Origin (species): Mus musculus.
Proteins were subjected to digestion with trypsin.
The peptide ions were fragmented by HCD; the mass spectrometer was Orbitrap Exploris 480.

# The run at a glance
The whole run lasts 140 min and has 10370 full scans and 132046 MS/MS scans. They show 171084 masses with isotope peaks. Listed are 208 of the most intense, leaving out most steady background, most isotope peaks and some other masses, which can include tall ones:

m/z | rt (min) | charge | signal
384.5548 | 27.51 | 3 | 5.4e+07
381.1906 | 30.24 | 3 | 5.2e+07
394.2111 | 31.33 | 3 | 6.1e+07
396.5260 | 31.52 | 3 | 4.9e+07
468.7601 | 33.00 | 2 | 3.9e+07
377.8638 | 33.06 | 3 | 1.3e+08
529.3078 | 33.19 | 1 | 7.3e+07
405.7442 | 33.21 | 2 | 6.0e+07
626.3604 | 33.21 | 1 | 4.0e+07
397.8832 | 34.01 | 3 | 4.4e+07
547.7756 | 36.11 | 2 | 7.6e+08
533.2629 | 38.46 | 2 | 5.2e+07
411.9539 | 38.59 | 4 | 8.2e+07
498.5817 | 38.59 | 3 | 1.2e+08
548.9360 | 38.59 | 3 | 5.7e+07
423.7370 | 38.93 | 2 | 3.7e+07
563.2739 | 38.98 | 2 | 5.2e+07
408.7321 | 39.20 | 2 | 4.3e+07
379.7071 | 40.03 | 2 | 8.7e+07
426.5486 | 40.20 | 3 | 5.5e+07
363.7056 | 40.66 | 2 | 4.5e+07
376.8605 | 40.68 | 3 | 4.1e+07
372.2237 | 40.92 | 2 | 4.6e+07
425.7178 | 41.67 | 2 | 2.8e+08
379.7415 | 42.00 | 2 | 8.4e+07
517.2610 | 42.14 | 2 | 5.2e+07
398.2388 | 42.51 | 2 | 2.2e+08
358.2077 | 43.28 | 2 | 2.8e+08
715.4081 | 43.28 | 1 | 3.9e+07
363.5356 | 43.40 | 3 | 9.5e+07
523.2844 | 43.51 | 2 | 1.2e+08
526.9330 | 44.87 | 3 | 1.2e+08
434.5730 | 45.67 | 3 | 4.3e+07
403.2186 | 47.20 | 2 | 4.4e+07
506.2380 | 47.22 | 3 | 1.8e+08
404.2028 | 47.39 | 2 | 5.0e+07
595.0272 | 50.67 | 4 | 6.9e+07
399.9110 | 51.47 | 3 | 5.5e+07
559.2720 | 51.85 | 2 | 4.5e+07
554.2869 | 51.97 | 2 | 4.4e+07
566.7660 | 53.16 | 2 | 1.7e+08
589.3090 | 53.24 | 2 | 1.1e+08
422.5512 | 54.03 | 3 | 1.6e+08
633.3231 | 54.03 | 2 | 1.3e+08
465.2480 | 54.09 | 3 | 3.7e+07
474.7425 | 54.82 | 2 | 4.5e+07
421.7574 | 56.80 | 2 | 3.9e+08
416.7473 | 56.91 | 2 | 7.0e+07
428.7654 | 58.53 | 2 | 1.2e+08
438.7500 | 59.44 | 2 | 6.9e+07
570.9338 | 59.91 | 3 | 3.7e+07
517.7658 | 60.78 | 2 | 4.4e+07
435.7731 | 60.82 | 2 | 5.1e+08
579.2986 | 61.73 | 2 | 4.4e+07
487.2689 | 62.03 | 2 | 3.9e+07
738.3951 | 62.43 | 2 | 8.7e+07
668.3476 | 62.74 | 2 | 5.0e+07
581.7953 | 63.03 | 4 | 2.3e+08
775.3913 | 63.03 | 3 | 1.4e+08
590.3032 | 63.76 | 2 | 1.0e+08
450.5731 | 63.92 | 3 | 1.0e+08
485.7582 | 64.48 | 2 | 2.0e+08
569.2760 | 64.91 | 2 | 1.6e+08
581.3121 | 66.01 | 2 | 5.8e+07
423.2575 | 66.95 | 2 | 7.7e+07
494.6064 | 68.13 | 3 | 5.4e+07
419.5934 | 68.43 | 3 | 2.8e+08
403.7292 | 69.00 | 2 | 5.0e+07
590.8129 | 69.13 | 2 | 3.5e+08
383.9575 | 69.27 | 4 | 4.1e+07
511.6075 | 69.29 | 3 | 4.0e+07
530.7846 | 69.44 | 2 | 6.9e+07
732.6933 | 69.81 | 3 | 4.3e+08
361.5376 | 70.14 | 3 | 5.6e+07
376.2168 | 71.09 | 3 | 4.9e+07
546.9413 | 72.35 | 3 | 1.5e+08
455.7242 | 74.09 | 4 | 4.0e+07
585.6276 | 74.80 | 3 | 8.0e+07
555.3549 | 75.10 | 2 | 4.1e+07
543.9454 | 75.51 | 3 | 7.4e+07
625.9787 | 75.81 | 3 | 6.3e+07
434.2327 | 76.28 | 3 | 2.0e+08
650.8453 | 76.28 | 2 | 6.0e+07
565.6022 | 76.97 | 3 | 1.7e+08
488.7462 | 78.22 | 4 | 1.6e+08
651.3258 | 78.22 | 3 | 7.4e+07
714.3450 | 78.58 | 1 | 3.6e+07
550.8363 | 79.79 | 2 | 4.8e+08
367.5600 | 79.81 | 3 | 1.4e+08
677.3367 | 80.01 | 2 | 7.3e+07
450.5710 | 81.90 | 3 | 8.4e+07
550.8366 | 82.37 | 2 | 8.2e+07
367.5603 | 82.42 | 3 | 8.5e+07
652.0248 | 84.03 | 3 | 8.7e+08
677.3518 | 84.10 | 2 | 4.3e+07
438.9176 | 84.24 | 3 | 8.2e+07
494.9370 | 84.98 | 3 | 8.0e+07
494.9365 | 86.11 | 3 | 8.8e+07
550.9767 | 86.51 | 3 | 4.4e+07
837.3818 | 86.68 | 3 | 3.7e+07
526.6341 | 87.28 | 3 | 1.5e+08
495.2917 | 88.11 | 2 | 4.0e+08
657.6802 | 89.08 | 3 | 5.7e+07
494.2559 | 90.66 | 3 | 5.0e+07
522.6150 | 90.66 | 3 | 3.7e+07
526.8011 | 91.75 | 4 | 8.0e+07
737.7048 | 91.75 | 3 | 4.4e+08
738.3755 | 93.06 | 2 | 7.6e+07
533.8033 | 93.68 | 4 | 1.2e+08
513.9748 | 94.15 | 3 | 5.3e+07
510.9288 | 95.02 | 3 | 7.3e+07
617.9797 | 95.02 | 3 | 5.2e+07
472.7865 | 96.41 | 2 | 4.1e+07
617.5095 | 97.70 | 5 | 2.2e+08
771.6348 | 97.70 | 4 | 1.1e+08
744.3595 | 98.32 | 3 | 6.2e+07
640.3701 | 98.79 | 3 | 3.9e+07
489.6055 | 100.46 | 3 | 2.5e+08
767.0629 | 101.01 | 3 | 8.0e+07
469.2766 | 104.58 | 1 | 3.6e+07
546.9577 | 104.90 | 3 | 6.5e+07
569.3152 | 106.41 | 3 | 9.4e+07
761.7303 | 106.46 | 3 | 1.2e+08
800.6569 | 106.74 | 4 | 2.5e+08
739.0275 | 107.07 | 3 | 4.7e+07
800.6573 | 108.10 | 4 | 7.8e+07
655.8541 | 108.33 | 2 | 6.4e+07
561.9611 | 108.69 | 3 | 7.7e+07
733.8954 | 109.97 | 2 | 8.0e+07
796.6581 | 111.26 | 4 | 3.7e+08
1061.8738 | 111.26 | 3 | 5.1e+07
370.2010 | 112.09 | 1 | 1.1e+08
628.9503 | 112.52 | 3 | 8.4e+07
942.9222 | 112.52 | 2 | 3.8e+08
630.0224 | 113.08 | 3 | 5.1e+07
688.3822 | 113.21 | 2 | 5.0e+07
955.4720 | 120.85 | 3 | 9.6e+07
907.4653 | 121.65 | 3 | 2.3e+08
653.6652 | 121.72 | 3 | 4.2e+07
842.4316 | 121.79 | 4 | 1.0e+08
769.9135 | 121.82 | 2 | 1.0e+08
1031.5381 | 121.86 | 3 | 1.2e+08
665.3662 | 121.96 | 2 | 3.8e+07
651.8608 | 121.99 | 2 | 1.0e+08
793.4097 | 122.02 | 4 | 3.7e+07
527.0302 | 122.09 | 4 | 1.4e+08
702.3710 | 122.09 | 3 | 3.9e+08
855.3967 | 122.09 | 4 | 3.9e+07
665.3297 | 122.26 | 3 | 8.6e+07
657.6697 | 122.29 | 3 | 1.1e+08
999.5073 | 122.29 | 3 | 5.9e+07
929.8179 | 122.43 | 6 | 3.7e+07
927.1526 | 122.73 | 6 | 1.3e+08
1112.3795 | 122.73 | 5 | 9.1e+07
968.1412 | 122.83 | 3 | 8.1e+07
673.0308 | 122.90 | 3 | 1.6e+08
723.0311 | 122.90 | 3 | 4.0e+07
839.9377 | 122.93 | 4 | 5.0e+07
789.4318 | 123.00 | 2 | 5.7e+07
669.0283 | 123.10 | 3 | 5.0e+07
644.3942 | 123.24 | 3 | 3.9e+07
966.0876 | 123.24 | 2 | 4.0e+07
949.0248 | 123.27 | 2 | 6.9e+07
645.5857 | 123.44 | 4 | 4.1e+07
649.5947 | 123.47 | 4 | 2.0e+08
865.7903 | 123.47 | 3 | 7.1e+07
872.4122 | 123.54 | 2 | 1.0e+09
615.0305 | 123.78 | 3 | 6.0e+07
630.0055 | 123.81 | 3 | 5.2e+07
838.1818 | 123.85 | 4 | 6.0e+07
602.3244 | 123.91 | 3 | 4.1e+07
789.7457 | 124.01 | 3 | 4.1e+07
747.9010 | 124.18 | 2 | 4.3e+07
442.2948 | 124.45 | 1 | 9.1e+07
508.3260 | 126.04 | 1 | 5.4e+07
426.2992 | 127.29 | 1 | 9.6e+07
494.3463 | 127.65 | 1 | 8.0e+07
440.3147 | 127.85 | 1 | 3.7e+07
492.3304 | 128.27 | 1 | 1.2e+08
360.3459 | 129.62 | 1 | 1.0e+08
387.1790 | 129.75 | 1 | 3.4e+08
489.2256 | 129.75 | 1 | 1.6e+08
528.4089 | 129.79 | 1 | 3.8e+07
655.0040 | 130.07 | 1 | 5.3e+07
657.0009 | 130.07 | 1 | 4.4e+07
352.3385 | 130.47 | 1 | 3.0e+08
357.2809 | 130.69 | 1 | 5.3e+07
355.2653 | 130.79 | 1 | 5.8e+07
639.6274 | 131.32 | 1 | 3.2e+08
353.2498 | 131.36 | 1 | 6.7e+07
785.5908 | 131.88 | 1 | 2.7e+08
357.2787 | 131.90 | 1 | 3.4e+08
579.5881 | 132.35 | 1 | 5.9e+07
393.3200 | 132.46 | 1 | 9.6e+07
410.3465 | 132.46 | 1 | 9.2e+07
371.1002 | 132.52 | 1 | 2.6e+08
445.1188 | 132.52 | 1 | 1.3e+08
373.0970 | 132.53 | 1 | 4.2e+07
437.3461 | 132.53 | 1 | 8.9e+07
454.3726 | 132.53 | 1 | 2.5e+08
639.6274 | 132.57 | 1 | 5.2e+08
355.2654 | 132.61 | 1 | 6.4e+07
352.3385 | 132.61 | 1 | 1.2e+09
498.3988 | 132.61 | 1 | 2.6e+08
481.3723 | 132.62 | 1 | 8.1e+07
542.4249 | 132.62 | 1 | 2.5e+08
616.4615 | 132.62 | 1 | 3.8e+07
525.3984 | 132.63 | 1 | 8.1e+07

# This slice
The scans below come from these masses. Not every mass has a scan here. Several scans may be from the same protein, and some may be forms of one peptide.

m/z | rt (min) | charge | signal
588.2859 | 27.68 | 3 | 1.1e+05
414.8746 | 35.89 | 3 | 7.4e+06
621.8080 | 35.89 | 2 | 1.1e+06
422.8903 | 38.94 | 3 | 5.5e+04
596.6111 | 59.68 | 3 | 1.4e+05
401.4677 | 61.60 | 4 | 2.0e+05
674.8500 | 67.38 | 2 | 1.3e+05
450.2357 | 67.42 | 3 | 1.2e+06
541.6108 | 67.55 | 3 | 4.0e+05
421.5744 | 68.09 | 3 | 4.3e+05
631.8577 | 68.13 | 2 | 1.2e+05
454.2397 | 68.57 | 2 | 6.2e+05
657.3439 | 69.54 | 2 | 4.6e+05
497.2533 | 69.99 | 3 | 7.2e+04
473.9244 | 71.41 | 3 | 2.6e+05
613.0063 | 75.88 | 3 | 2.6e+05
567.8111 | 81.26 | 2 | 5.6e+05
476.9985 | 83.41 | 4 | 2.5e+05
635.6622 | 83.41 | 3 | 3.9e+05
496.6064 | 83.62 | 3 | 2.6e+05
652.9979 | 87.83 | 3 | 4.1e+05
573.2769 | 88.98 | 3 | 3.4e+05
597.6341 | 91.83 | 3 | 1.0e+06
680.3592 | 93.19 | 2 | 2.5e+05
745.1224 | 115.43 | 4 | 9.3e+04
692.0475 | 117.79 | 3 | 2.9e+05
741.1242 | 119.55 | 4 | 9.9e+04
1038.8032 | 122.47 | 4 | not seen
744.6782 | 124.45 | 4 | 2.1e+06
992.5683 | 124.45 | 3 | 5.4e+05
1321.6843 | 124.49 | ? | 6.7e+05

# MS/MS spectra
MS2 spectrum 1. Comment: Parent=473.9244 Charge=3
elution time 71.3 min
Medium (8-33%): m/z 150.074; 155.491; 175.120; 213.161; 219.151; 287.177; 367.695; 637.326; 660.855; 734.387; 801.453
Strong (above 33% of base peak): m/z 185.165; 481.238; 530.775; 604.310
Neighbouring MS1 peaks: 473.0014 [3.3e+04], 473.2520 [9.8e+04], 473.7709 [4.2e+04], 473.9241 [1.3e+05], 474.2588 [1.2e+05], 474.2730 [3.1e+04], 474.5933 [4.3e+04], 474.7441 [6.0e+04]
Marked peaks: 175.12 y1 +R | 287.18 y4²⁺ +IRE | 481.24 y8²⁺ | 530.78 y9²⁺ +V | 604.31 y10²⁺ +F | 660.86 y11²⁺ +L | 213.16 b2 +VL | 185.17 a2
Best candidate: VLFVGESDIRER, 99%

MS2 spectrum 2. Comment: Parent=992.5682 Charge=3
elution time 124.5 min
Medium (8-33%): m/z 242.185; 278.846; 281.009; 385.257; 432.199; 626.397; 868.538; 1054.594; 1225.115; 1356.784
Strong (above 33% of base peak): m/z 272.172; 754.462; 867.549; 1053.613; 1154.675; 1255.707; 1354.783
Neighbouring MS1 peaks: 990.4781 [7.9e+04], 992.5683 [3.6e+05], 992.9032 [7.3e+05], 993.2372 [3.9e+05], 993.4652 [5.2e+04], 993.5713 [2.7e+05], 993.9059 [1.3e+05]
Marked peaks: 272.17 y2 +PR | 385.26 y3 +I | 626.40 y5 +LQ | 754.46 y6 +Q | 867.55 y7 +L | 1053.61 y8 +W | 1154.68 y9 +T | 1255.71 y10 +T | 1354.78 y11 +V | 242.19 b2 +LK
Best candidate: LKPEIKDVTEQLNLVTTWLQLQIPR, 90%

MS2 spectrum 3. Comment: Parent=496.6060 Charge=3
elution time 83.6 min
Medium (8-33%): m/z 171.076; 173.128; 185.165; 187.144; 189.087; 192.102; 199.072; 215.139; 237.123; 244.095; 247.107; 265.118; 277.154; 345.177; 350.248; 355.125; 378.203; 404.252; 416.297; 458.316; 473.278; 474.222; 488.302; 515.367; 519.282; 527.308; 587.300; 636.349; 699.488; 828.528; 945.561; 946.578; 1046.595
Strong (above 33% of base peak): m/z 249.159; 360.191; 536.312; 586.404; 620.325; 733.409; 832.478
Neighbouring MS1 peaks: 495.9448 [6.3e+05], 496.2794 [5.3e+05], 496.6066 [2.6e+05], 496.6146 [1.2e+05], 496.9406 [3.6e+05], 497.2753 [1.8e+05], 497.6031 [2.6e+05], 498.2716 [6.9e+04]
Marked peaks: 416.30 y3 +LRK | 515.37 y4 +V | 586.40 y5 +A | 699.49 y6 +I | 350.25 y6²⁺ | 828.53 y7 +E | 536.31 y9²⁺ +EN | 527.31 y9-H2O²⁺ | 199.07 b2-H2O | 189.09 a2
Best candidate: ESSIENEIAVLRK, 99%

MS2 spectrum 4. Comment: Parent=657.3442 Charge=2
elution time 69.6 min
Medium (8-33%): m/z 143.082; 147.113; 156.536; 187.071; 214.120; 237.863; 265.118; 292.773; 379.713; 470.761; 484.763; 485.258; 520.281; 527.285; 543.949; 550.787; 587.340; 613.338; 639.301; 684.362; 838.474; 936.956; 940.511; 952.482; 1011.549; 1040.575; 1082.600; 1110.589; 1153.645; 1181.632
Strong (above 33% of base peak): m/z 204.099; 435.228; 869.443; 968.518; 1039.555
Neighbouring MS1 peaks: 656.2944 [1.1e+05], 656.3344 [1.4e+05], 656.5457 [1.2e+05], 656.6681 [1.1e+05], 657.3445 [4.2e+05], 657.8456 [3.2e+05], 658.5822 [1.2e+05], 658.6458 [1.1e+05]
Marked peaks: 204.10 y2 +AN | 613.34 b5 | 684.36 b6 +A | 869.44 b8 +GQ | 435.23 b8²⁺ | 968.52 b9 +V | 484.76 b9²⁺ | 1039.56 b10 +A | 520.28 b10²⁺ | 1110.59 b11 +A | 1181.63 b12 +A | 187.07 y2-NH3 | 1082.60 a11 | 143.08 AA internal | 214.12 AAA internal
Best candidate: DLDRIAGQVAAAN, 99%

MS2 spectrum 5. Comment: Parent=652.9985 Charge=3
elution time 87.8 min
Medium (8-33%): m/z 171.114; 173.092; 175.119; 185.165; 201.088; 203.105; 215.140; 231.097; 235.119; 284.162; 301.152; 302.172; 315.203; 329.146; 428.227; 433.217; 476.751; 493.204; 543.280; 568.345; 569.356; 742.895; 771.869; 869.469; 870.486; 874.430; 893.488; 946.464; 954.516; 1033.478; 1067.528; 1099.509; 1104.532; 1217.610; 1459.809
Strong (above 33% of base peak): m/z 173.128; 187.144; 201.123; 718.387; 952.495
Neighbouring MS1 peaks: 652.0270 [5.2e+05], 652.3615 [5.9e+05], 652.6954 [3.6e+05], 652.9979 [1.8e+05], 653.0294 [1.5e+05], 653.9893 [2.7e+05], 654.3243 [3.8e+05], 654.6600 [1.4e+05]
Marked peaks: 175.12 y1 +R | 718.39 y8 | 428.23 y9²⁺ +H | 952.50 y10 +P | 476.75 y10²⁺ | 1067.53 y11 +D | 771.87 y16²⁺ | 201.12 b2 +TV | 302.17 b3 +T | 284.16 b3-H2O | 173.13 a2 | 171.11 LG internal | 187.14 TL-CO internal | 215.14 TL internal | 235.12 PH internal | 329.15 GGDV internal
Best candidate: TVTLGGDVFDPHGTLSGGAR, 90%

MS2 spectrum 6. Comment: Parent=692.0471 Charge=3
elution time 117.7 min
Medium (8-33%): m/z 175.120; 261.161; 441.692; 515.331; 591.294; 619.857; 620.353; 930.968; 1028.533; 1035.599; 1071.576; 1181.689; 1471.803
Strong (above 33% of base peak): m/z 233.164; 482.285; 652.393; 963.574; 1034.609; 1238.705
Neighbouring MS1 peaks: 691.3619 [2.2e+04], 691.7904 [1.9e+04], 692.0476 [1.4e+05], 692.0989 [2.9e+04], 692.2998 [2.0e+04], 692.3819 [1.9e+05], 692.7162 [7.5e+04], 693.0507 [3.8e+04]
Marked peaks: 175.12 y1 +R | 515.33 y4 +QIV | 652.39 y5 +H | 963.57 y8 +PTI | 1034.61 y9 +A | 1181.69 y10 +F | 1238.71 y11 +G | 619.86 y11²⁺ | 261.16 b2 +FL | 233.16 a2 | 620.35 y11²⁺ isotope
Best candidate: FLNSGGFIGFAPTIHQIVR, 90%

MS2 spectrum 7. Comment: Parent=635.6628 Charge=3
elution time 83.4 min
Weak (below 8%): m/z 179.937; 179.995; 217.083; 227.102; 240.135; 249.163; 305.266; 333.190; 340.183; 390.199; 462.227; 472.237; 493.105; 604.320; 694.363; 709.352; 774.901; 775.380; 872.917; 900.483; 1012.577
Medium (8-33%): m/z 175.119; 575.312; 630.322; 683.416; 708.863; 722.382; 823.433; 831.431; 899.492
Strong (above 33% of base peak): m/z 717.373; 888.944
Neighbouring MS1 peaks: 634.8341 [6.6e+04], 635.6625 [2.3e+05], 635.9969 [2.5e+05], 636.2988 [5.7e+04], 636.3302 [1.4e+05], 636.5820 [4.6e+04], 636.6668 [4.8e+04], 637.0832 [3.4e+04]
Marked peaks: 175.12 y1 +R | 333.19 y3 +AS | 462.23 y4 +E | 575.31 y5 +L | 722.38 y6 +F | 823.43 y7 +T | 604.32 y10²⁺ +REV | 717.37 y12²⁺ +PE | 774.90 y13²⁺ +D | 831.43 y14²⁺ +L | 888.94 y15²⁺ +D | 472.24 b4 | 708.86 y12-NH3²⁺ | 227.10 b2-NH3 | 340.18 b3-NH3 | 390.20 FLE internal
Best candidate: KDLDPEREVTFLEASR, 99%

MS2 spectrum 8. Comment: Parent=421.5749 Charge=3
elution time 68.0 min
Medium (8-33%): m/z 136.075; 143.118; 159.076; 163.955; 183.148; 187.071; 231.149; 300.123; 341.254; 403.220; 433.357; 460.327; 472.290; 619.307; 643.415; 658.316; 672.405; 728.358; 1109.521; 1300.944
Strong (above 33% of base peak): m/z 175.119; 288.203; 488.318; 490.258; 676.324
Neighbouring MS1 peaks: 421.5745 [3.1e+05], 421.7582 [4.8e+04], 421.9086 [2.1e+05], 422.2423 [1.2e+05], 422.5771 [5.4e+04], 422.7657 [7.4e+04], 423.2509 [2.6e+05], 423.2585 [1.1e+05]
Marked peaks: 175.12 y1 +R | 288.20 y2 +I | 490.26 y4 +SD | 619.31 y5 +E | 676.32 y6 +G | 341.25 b3 +KVL | 488.32 b4 +F | 658.32 y6-H2O | 460.33 a4 | 159.08 GE-CO internal | 187.07 GE internal
Best candidate: KVLFVGESDIR, 99%

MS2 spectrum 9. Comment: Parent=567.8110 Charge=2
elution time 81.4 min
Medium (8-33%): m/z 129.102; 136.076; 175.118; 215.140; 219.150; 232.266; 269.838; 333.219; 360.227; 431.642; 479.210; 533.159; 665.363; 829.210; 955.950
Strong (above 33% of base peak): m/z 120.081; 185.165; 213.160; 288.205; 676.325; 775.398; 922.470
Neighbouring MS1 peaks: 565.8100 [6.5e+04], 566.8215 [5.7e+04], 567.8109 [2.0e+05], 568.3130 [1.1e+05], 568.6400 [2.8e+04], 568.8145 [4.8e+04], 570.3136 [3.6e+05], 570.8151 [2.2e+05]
Compared with scan 8, the neutral mass is about 128.10 Da lighter. The peaks in common include scan 8's y1, y2 and y6. Moved by the same mass: scan 8's b3 to 213.16 (b2 here), b4 to 360.23 (b3 here).
Marked peaks: 175.12 y1 +R | 288.21 y2 +I | 676.33 y6 | 775.40 y7 +V | 922.47 y8 +F | 213.16 b2 +VL | 360.23 b3 +F | 185.17 a2 | 120.08 Imm-F
Best candidate: VLFVGESDIR, 99%

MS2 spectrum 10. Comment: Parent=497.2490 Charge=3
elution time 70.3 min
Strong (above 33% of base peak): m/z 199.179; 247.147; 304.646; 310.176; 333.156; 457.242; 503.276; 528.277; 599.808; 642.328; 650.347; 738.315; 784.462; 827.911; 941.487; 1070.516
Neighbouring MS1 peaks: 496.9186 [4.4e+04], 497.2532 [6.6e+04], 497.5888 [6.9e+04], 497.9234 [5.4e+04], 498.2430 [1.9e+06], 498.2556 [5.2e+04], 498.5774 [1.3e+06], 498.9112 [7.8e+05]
Marked peaks: 528.28 y4 | 457.24 y8²⁺ | 247.15 b2 +FV
Best candidate: FVSQDTGNLYFAK, 90%

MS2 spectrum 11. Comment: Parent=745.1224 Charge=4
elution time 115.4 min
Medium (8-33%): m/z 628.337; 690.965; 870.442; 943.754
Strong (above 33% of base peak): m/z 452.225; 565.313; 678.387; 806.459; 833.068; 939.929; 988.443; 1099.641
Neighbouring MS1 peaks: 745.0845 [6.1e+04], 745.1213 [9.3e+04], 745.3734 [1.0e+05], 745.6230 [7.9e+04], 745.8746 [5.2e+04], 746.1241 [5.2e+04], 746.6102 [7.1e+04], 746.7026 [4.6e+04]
Marked peaks: 452.23 y3 +YNR | 565.31 y4 +L | 678.39 y5 +I | 806.46 y6 +Q | 1099.64 y9 +PPV | 939.93 b16²⁺ | 988.44 b17²⁺ +P
Best candidate: DLMLM[Oxidation]SHLQDNIQHADPPVQILYNR, 55% or DLM[Oxidation]LMSHLQDNIQHADPPVQILYNR, 30%
The fragments leave the site open.

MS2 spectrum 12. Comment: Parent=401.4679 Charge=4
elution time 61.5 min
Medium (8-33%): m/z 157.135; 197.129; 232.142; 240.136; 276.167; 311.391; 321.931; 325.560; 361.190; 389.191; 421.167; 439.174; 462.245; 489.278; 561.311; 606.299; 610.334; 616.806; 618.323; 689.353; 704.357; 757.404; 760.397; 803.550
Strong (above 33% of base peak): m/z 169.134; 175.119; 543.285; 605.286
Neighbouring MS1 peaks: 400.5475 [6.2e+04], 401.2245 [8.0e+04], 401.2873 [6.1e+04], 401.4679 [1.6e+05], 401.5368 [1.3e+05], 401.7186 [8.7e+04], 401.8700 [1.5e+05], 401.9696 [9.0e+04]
Marked peaks: 175.12 y1 +R | 232.14 y2 +G | 361.19 y3 +E | 489.28 y4 +K | 618.32 y5 +E | 689.35 y6 +A | 760.40 y7 +A | 543.29 y10²⁺ +PDL | 616.81 y11²⁺ +F
Best candidate: LEKFPDLAAEKEGR, 99%

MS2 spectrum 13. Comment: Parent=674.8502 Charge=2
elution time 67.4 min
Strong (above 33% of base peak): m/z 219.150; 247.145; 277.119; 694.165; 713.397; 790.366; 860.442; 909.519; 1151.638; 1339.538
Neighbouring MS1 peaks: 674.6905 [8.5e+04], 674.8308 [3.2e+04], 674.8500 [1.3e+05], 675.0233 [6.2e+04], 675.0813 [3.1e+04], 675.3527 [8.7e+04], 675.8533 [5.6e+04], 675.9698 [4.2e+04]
Marked peaks: 713.40 y6 | 860.44 y7 +M[Oxidation] | 247.15 b2 +VF | 909.52 y8-CH4SO | 219.15 a2 | 277.12 FE internal
Best candidate: VFELM[Oxidation]TNLHTK, 90%

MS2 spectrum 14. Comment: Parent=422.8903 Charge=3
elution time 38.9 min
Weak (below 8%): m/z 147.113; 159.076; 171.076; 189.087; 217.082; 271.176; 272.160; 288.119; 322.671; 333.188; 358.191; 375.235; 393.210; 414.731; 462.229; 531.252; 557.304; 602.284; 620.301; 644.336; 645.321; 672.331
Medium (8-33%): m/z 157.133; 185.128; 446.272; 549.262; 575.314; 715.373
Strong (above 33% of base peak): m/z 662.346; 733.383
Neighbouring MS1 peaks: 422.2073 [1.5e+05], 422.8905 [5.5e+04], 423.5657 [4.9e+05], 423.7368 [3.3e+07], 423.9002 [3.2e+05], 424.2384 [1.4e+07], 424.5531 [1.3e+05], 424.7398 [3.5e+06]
Marked peaks: 147.11 y1 +K | 662.35 b6 | 358.19 y3-NH3 | 644.34 b6-H2O | 645.32 b6-NH3 | 322.67 b6-H2O²⁺ | 288.12 GTE internal
Best candidate: EVKTFGTELDK, 60%

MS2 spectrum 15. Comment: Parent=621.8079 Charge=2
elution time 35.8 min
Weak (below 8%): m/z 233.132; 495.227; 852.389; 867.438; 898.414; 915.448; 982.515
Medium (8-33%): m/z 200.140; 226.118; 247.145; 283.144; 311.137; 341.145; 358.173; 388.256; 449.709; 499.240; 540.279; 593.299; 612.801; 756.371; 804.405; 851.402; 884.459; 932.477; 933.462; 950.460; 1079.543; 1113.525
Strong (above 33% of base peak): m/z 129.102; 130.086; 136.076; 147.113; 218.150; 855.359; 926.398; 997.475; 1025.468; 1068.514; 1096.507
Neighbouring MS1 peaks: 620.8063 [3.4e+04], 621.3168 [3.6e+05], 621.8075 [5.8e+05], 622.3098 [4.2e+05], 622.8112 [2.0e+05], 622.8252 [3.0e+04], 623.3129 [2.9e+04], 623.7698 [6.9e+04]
Marked peaks: 147.11 y1 +K | 218.15 y2 +A | 388.26 y4 +AV | 932.48 y9 | 1079.54 y10 +F | 540.28 y10²⁺ | 311.14 b2 +YF | 855.36 b7 | 926.40 b8 +A | 1025.47 b9 +V | 1096.51 b10 +A | 129.10 y1-H2O | 130.09 y1-NH3 | 200.14 y2-H2O | 915.45 y9-NH3 | 283.14 a2 | 997.48 a9 | 1068.51 a10 | 612.80 parent-H2O²⁺ | 136.08 Imm-Y
Best candidate: YFSERGDAVAK, 99%

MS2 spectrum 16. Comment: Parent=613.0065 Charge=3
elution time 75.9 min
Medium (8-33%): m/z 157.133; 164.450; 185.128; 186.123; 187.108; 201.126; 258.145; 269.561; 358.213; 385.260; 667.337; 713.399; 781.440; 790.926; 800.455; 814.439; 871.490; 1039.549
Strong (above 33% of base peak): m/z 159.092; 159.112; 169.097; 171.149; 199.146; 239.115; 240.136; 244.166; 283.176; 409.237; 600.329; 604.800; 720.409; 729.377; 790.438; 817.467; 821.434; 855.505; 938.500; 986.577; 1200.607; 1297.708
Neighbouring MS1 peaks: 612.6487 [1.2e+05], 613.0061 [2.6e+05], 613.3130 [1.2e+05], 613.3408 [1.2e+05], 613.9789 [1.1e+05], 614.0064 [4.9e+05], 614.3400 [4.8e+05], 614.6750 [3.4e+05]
Marked peaks: 244.17 y2 +PK | 600.33 y6 | 800.46 y8 +SL | 871.49 y9 +A | 1297.71 y13 | 713.40 y14²⁺ +K | 790.44 y16²⁺ +PG | 187.11 b2 +VS | 258.15 b3 +A | 781.44 y16-H2O²⁺ | 169.10 b2-H2O | 240.14 b3-H2O | 159.11 a2 | 283.18 PGK internal
Best candidate: VSAPGKPSLEASLEVGAPK, 90%

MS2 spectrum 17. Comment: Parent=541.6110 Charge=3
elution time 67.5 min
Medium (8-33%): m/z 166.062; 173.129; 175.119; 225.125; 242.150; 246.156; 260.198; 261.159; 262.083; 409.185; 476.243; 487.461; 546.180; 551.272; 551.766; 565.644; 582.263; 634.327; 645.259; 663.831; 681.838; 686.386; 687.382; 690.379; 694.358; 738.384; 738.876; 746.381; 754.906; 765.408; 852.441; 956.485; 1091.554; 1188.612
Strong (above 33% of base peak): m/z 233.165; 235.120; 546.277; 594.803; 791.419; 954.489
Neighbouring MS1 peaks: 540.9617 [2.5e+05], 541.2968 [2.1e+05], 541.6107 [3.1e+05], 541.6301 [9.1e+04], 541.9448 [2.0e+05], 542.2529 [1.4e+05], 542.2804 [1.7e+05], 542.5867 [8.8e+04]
Marked peaks: 175.12 y1 +R | 246.16 y2 +A | 476.24 y4 +TE | 690.38 y6 +TL | 791.42 y7 +T | 954.49 y8 +Y | 1091.55 y9 +H | 546.28 y9²⁺ | 1188.61 y10 +P | 594.80 y10²⁺ | 681.84 y12²⁺ +SS | 738.38 y13²⁺ +L | 261.16 b2 +FL | 233.17 a2 | 235.12 PH internal | 409.19 SSPH internal
Best candidate: FLSSPHYTTLTEAR, 99%

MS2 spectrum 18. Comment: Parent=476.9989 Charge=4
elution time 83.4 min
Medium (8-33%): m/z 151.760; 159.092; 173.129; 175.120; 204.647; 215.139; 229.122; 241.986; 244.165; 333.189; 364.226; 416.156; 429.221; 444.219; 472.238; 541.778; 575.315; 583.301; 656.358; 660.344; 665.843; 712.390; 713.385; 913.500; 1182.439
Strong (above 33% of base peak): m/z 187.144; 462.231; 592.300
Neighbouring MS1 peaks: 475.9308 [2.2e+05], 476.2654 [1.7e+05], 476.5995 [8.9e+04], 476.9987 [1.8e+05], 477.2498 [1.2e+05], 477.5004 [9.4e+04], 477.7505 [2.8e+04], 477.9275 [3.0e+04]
Same neutral mass as scan 7, at another charge and at about the same time. Shared peaks include scan 7's b4, y1, y3, y4 and y5.
Marked peaks: 175.12 y1 +R | 333.19 y3 +AS | 462.23 y4 +E | 575.32 y5 +L | 472.24 b4 | 541.78 b9²⁺ | 592.30 b10²⁺ +T | 665.84 b11²⁺ +F | 444.22 b11³⁺ | 660.34 y11-NH3²⁺ | 583.30 b10-H2O²⁺ | 713.39 b12-H2O²⁺
Best candidate: KDLDPEREVTFLEASR, 90%

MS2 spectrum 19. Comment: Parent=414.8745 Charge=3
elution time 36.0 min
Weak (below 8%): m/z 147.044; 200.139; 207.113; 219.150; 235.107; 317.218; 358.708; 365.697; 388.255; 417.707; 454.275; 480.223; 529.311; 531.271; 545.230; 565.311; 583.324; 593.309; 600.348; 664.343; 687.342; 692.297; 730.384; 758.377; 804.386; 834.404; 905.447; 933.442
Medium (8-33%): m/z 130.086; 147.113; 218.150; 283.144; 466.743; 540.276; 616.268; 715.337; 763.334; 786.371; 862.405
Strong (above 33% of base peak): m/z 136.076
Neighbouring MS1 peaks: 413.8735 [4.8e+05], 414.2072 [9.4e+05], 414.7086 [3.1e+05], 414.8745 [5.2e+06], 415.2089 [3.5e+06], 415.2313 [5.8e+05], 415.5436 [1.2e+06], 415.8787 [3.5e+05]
Same neutral mass as scan 15, in a different charge state and at about the same time. Recurring here: that scan's y1, y2, y4 and y10²⁺.
Marked peaks: 147.11 y1 +K | 218.15 y2 +A | 317.22 y3 +V | 388.26 y4 +A | 358.71 y7²⁺ +RGD | 466.74 y9²⁺ +SE | 540.28 y10²⁺ +F | 130.09 y1-NH3 | 200.14 y2-H2O | 531.27 y10-H2O²⁺ | 283.14 a2 | 207.11 FS-CO internal | 235.11 FS internal | 136.08 Imm-Y
Best candidate: YFSERGDAVAK, 99%

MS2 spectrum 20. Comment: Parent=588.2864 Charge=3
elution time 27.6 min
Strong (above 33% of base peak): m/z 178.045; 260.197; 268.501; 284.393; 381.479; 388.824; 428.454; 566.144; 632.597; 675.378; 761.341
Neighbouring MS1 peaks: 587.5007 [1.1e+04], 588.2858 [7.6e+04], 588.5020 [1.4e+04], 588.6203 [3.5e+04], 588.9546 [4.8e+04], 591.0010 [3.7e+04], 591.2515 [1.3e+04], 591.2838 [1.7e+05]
Marked peaks: 260.20 y2 +LK | 675.38 y6 | 761.34 y13²⁺
Best candidate: LKDEETNEESGRDLK, 60%

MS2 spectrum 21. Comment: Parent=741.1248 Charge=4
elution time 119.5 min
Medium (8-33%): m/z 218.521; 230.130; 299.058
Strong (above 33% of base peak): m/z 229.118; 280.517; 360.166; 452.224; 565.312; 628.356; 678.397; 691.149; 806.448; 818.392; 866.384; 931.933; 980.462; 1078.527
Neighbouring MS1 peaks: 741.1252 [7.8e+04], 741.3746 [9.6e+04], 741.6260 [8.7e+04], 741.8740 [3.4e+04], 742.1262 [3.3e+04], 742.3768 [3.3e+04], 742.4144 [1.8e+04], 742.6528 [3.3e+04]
Marked peaks: 452.22 y3 +YNR | 565.31 y4 +L | 678.40 y5 +I | 806.45 y6 +Q | 229.12 b2 +DL | 931.93 b16²⁺ | 980.46 b17²⁺ +P | 1078.53 b19²⁺ +PV
Best candidate: DLMLMSHLQDNIQHADPPVQILYNR, 90%

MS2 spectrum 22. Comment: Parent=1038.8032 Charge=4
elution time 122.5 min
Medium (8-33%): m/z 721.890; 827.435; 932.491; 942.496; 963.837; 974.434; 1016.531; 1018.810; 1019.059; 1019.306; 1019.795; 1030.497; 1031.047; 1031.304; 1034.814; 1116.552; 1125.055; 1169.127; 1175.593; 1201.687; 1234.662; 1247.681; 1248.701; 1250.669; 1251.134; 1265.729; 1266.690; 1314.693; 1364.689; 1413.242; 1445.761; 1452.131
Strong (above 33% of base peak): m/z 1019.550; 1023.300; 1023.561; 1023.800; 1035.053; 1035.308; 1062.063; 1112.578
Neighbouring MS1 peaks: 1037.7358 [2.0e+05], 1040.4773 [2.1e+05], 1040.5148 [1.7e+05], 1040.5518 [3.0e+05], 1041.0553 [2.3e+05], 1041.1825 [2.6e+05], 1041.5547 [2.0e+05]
Marked peaks: no ion series assigned
Best candidate: unknown

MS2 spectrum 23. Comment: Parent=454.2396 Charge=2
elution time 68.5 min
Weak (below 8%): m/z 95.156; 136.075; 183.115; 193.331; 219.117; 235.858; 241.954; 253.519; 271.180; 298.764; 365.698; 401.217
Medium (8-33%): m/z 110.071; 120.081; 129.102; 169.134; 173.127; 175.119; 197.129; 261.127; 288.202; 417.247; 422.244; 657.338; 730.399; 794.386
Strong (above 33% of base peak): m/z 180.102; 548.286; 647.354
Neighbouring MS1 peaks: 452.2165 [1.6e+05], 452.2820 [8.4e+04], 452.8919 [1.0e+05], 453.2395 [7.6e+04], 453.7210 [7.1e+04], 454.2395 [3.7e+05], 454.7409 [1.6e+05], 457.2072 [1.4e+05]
Marked peaks: 175.12 y1 +R | 288.20 y2 +I | 417.25 y3 +E | 548.29 y4 +M | 647.35 y5 +V | 794.39 y6 +M[Oxidation] | 261.13 b2 +LM[Oxidation] | 271.18 y2-NH3 | 197.13 b2-CH4SO | 422.24 parent-CH4SO²⁺
Best candidate: LM[Oxidation]VMEIR, 99%

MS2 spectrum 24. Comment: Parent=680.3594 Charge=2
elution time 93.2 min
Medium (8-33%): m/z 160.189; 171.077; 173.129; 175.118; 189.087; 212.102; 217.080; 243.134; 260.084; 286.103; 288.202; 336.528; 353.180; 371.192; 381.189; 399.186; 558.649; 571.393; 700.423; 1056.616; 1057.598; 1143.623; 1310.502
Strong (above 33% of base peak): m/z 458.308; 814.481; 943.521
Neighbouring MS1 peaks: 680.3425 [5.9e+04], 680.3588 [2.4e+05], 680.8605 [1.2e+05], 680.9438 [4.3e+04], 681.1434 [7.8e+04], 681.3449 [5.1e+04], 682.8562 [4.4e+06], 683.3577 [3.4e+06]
Relative to scan 3, the neutral mass is about 128.09 Da lighter. Shifted by that mass: scan 3's y3 to 288.20 (y2 here), y5 to 458.31 (y4 here), y6 to 571.39 (y5 here), y7 to 700.42 (y6 here).
Marked peaks: 175.12 y1 +R | 288.20 y2 +L | 458.31 y4 +AV | 571.39 y5 +I | 700.42 y6 +E | 814.48 y7 +N | 943.52 y8 +E | 1056.62 y9 +I | 1143.62 y10 +S | 217.08 b2 +ES | 286.10 b3-H2O | 399.19 b4-H2O | 189.09 a2 | 243.13 IE internal
Best candidate: ESSIENEIAVLR, 99%

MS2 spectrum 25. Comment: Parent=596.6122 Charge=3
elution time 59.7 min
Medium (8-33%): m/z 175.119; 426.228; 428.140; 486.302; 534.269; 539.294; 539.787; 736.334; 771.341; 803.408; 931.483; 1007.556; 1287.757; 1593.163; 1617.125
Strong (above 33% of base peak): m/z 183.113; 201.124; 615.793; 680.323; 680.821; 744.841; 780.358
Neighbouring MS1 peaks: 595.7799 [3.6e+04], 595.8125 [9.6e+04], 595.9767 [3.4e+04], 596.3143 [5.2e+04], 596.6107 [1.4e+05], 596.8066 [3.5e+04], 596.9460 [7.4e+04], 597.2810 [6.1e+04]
Marked peaks: 175.12 y1 +R | 426.23 y7²⁺ | 534.27 y9²⁺ +TD | 615.79 y10²⁺ +Y | 680.32 y11²⁺ +E | 744.84 y12²⁺ +E | 780.36 y13²⁺ +A | 736.33 y12-NH3²⁺ | 771.34 y13-H2O²⁺ | 201.12 a2 | 680.82 y11²⁺ isotope
Best candidate: EVAEEYTDRFSSQAR, 99%

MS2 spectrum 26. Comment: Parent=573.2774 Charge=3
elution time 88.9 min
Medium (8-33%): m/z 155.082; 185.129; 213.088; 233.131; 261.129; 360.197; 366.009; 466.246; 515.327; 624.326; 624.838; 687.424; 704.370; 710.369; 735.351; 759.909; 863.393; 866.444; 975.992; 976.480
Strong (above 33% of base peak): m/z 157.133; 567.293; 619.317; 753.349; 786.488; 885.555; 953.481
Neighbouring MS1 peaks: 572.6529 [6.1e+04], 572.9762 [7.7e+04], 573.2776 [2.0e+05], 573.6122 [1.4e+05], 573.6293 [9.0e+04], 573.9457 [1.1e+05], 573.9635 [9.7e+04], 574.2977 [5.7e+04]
Marked peaks: 466.25 y4 | 567.29 y5 +T | 753.35 y7 +GE | 866.44 y8 +L | 953.48 y9 +S | 735.35 y7-H2O
Best candidate: YKDNPFSLGETFGSR, 90%

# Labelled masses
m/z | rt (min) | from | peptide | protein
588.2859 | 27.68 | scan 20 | LKDEETNEESGRDLK (uncertain) | Erbin, if the peptide is right
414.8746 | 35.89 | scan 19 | YFSERGDAVAK | Psme1 (or a close relative)
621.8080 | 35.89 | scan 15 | YFSERGDAVAK | Psme1 (or a close relative)
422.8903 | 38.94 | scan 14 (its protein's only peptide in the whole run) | EVKTFGTELDK (uncertain) | Predicted gene 45861 (A0A1B0GRY3), if the peptide is right (rests on one peptide)
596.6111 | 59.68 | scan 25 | EVAEEYTDRFSSQAR | Grk6
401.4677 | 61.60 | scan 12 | LEKFPDLAAEKEGR | Ccdc25
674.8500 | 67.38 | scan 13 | VFELM[Oxidation]TNLHTK | Psme1
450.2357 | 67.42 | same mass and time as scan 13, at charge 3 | VFELM[Oxidation]TNLHTK | Psme1
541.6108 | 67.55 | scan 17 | FLSSPHYTTLTEAR | Man2a1
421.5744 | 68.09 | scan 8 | KVLFVGESDIR | Hs1bp3
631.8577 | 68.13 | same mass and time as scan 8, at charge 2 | KVLFVGESDIR | Hs1bp3
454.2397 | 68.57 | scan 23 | LM[Oxidation]VMEIR | Psme1
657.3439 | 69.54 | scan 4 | DLDRIAGQVAAAN | Rps19
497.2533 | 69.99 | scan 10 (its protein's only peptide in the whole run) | FVSQDTGNLYFAK | Cntn6 (rests on one peptide)
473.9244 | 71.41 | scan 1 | VLFVGESDIRER | Hs1bp3
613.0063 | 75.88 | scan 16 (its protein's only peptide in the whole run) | VSAPGKPSLEASLEVGAPK | Ahnak2 (rests on one peptide)
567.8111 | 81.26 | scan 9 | VLFVGESDIR | Hs1bp3
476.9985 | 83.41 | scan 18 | KDLDPEREVTFLEASR | Rab4b
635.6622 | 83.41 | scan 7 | KDLDPEREVTFLEASR | Rab4b
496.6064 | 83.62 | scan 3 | ESSIENEIAVLRK | Camk1d
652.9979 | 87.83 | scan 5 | TVTLGGDVFDPHGTLSGGAR | Smc2
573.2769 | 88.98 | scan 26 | YKDNPFSLGETFGSR | Arfgap2
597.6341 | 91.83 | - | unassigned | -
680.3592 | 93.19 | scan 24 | ESSIENEIAVLR | Camk1d
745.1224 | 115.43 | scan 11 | DLMLM[Oxidation]SHLQDNIQHADPPVQILYNR (site uncertain) | Eif3c
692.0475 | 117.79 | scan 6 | FLNSGGFIGFAPTIHQIVR | Plod3
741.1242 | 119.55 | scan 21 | DLMLMSHLQDNIQHADPPVQILYNR | Eif3c
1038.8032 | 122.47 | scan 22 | unassigned | -
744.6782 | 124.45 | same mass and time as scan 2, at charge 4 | LKPEIKDVTEQLNLVTTWLQLQIPR | Psme1
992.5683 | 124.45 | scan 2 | LKPEIKDVTEQLNLVTTWLQLQIPR | Psme1
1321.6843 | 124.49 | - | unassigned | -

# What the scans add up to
- Scans 1, 8 and 9: 3 peptides of HCLS1-binding protein 3 (Hs1bp3, Q3TC93). These scans cover residues 96-108 of its 395 residues.
- Scans 2, 13, 15, 19 and 23: 4 peptides of Proteasome activator complex subunit 1 (Psme1, P97371). These scans cover residues 117-141, 156-166, 177-187 and 214-220 of its 249 residues. 1 of the peptides could also come from a close relative.
- Scans 3 and 24: 2 peptides of Calcium/calmodulin-dependent protein kinase type 1D (Camk1d, Q8BW96). These scans cover residues 63-75 of its 385 residues.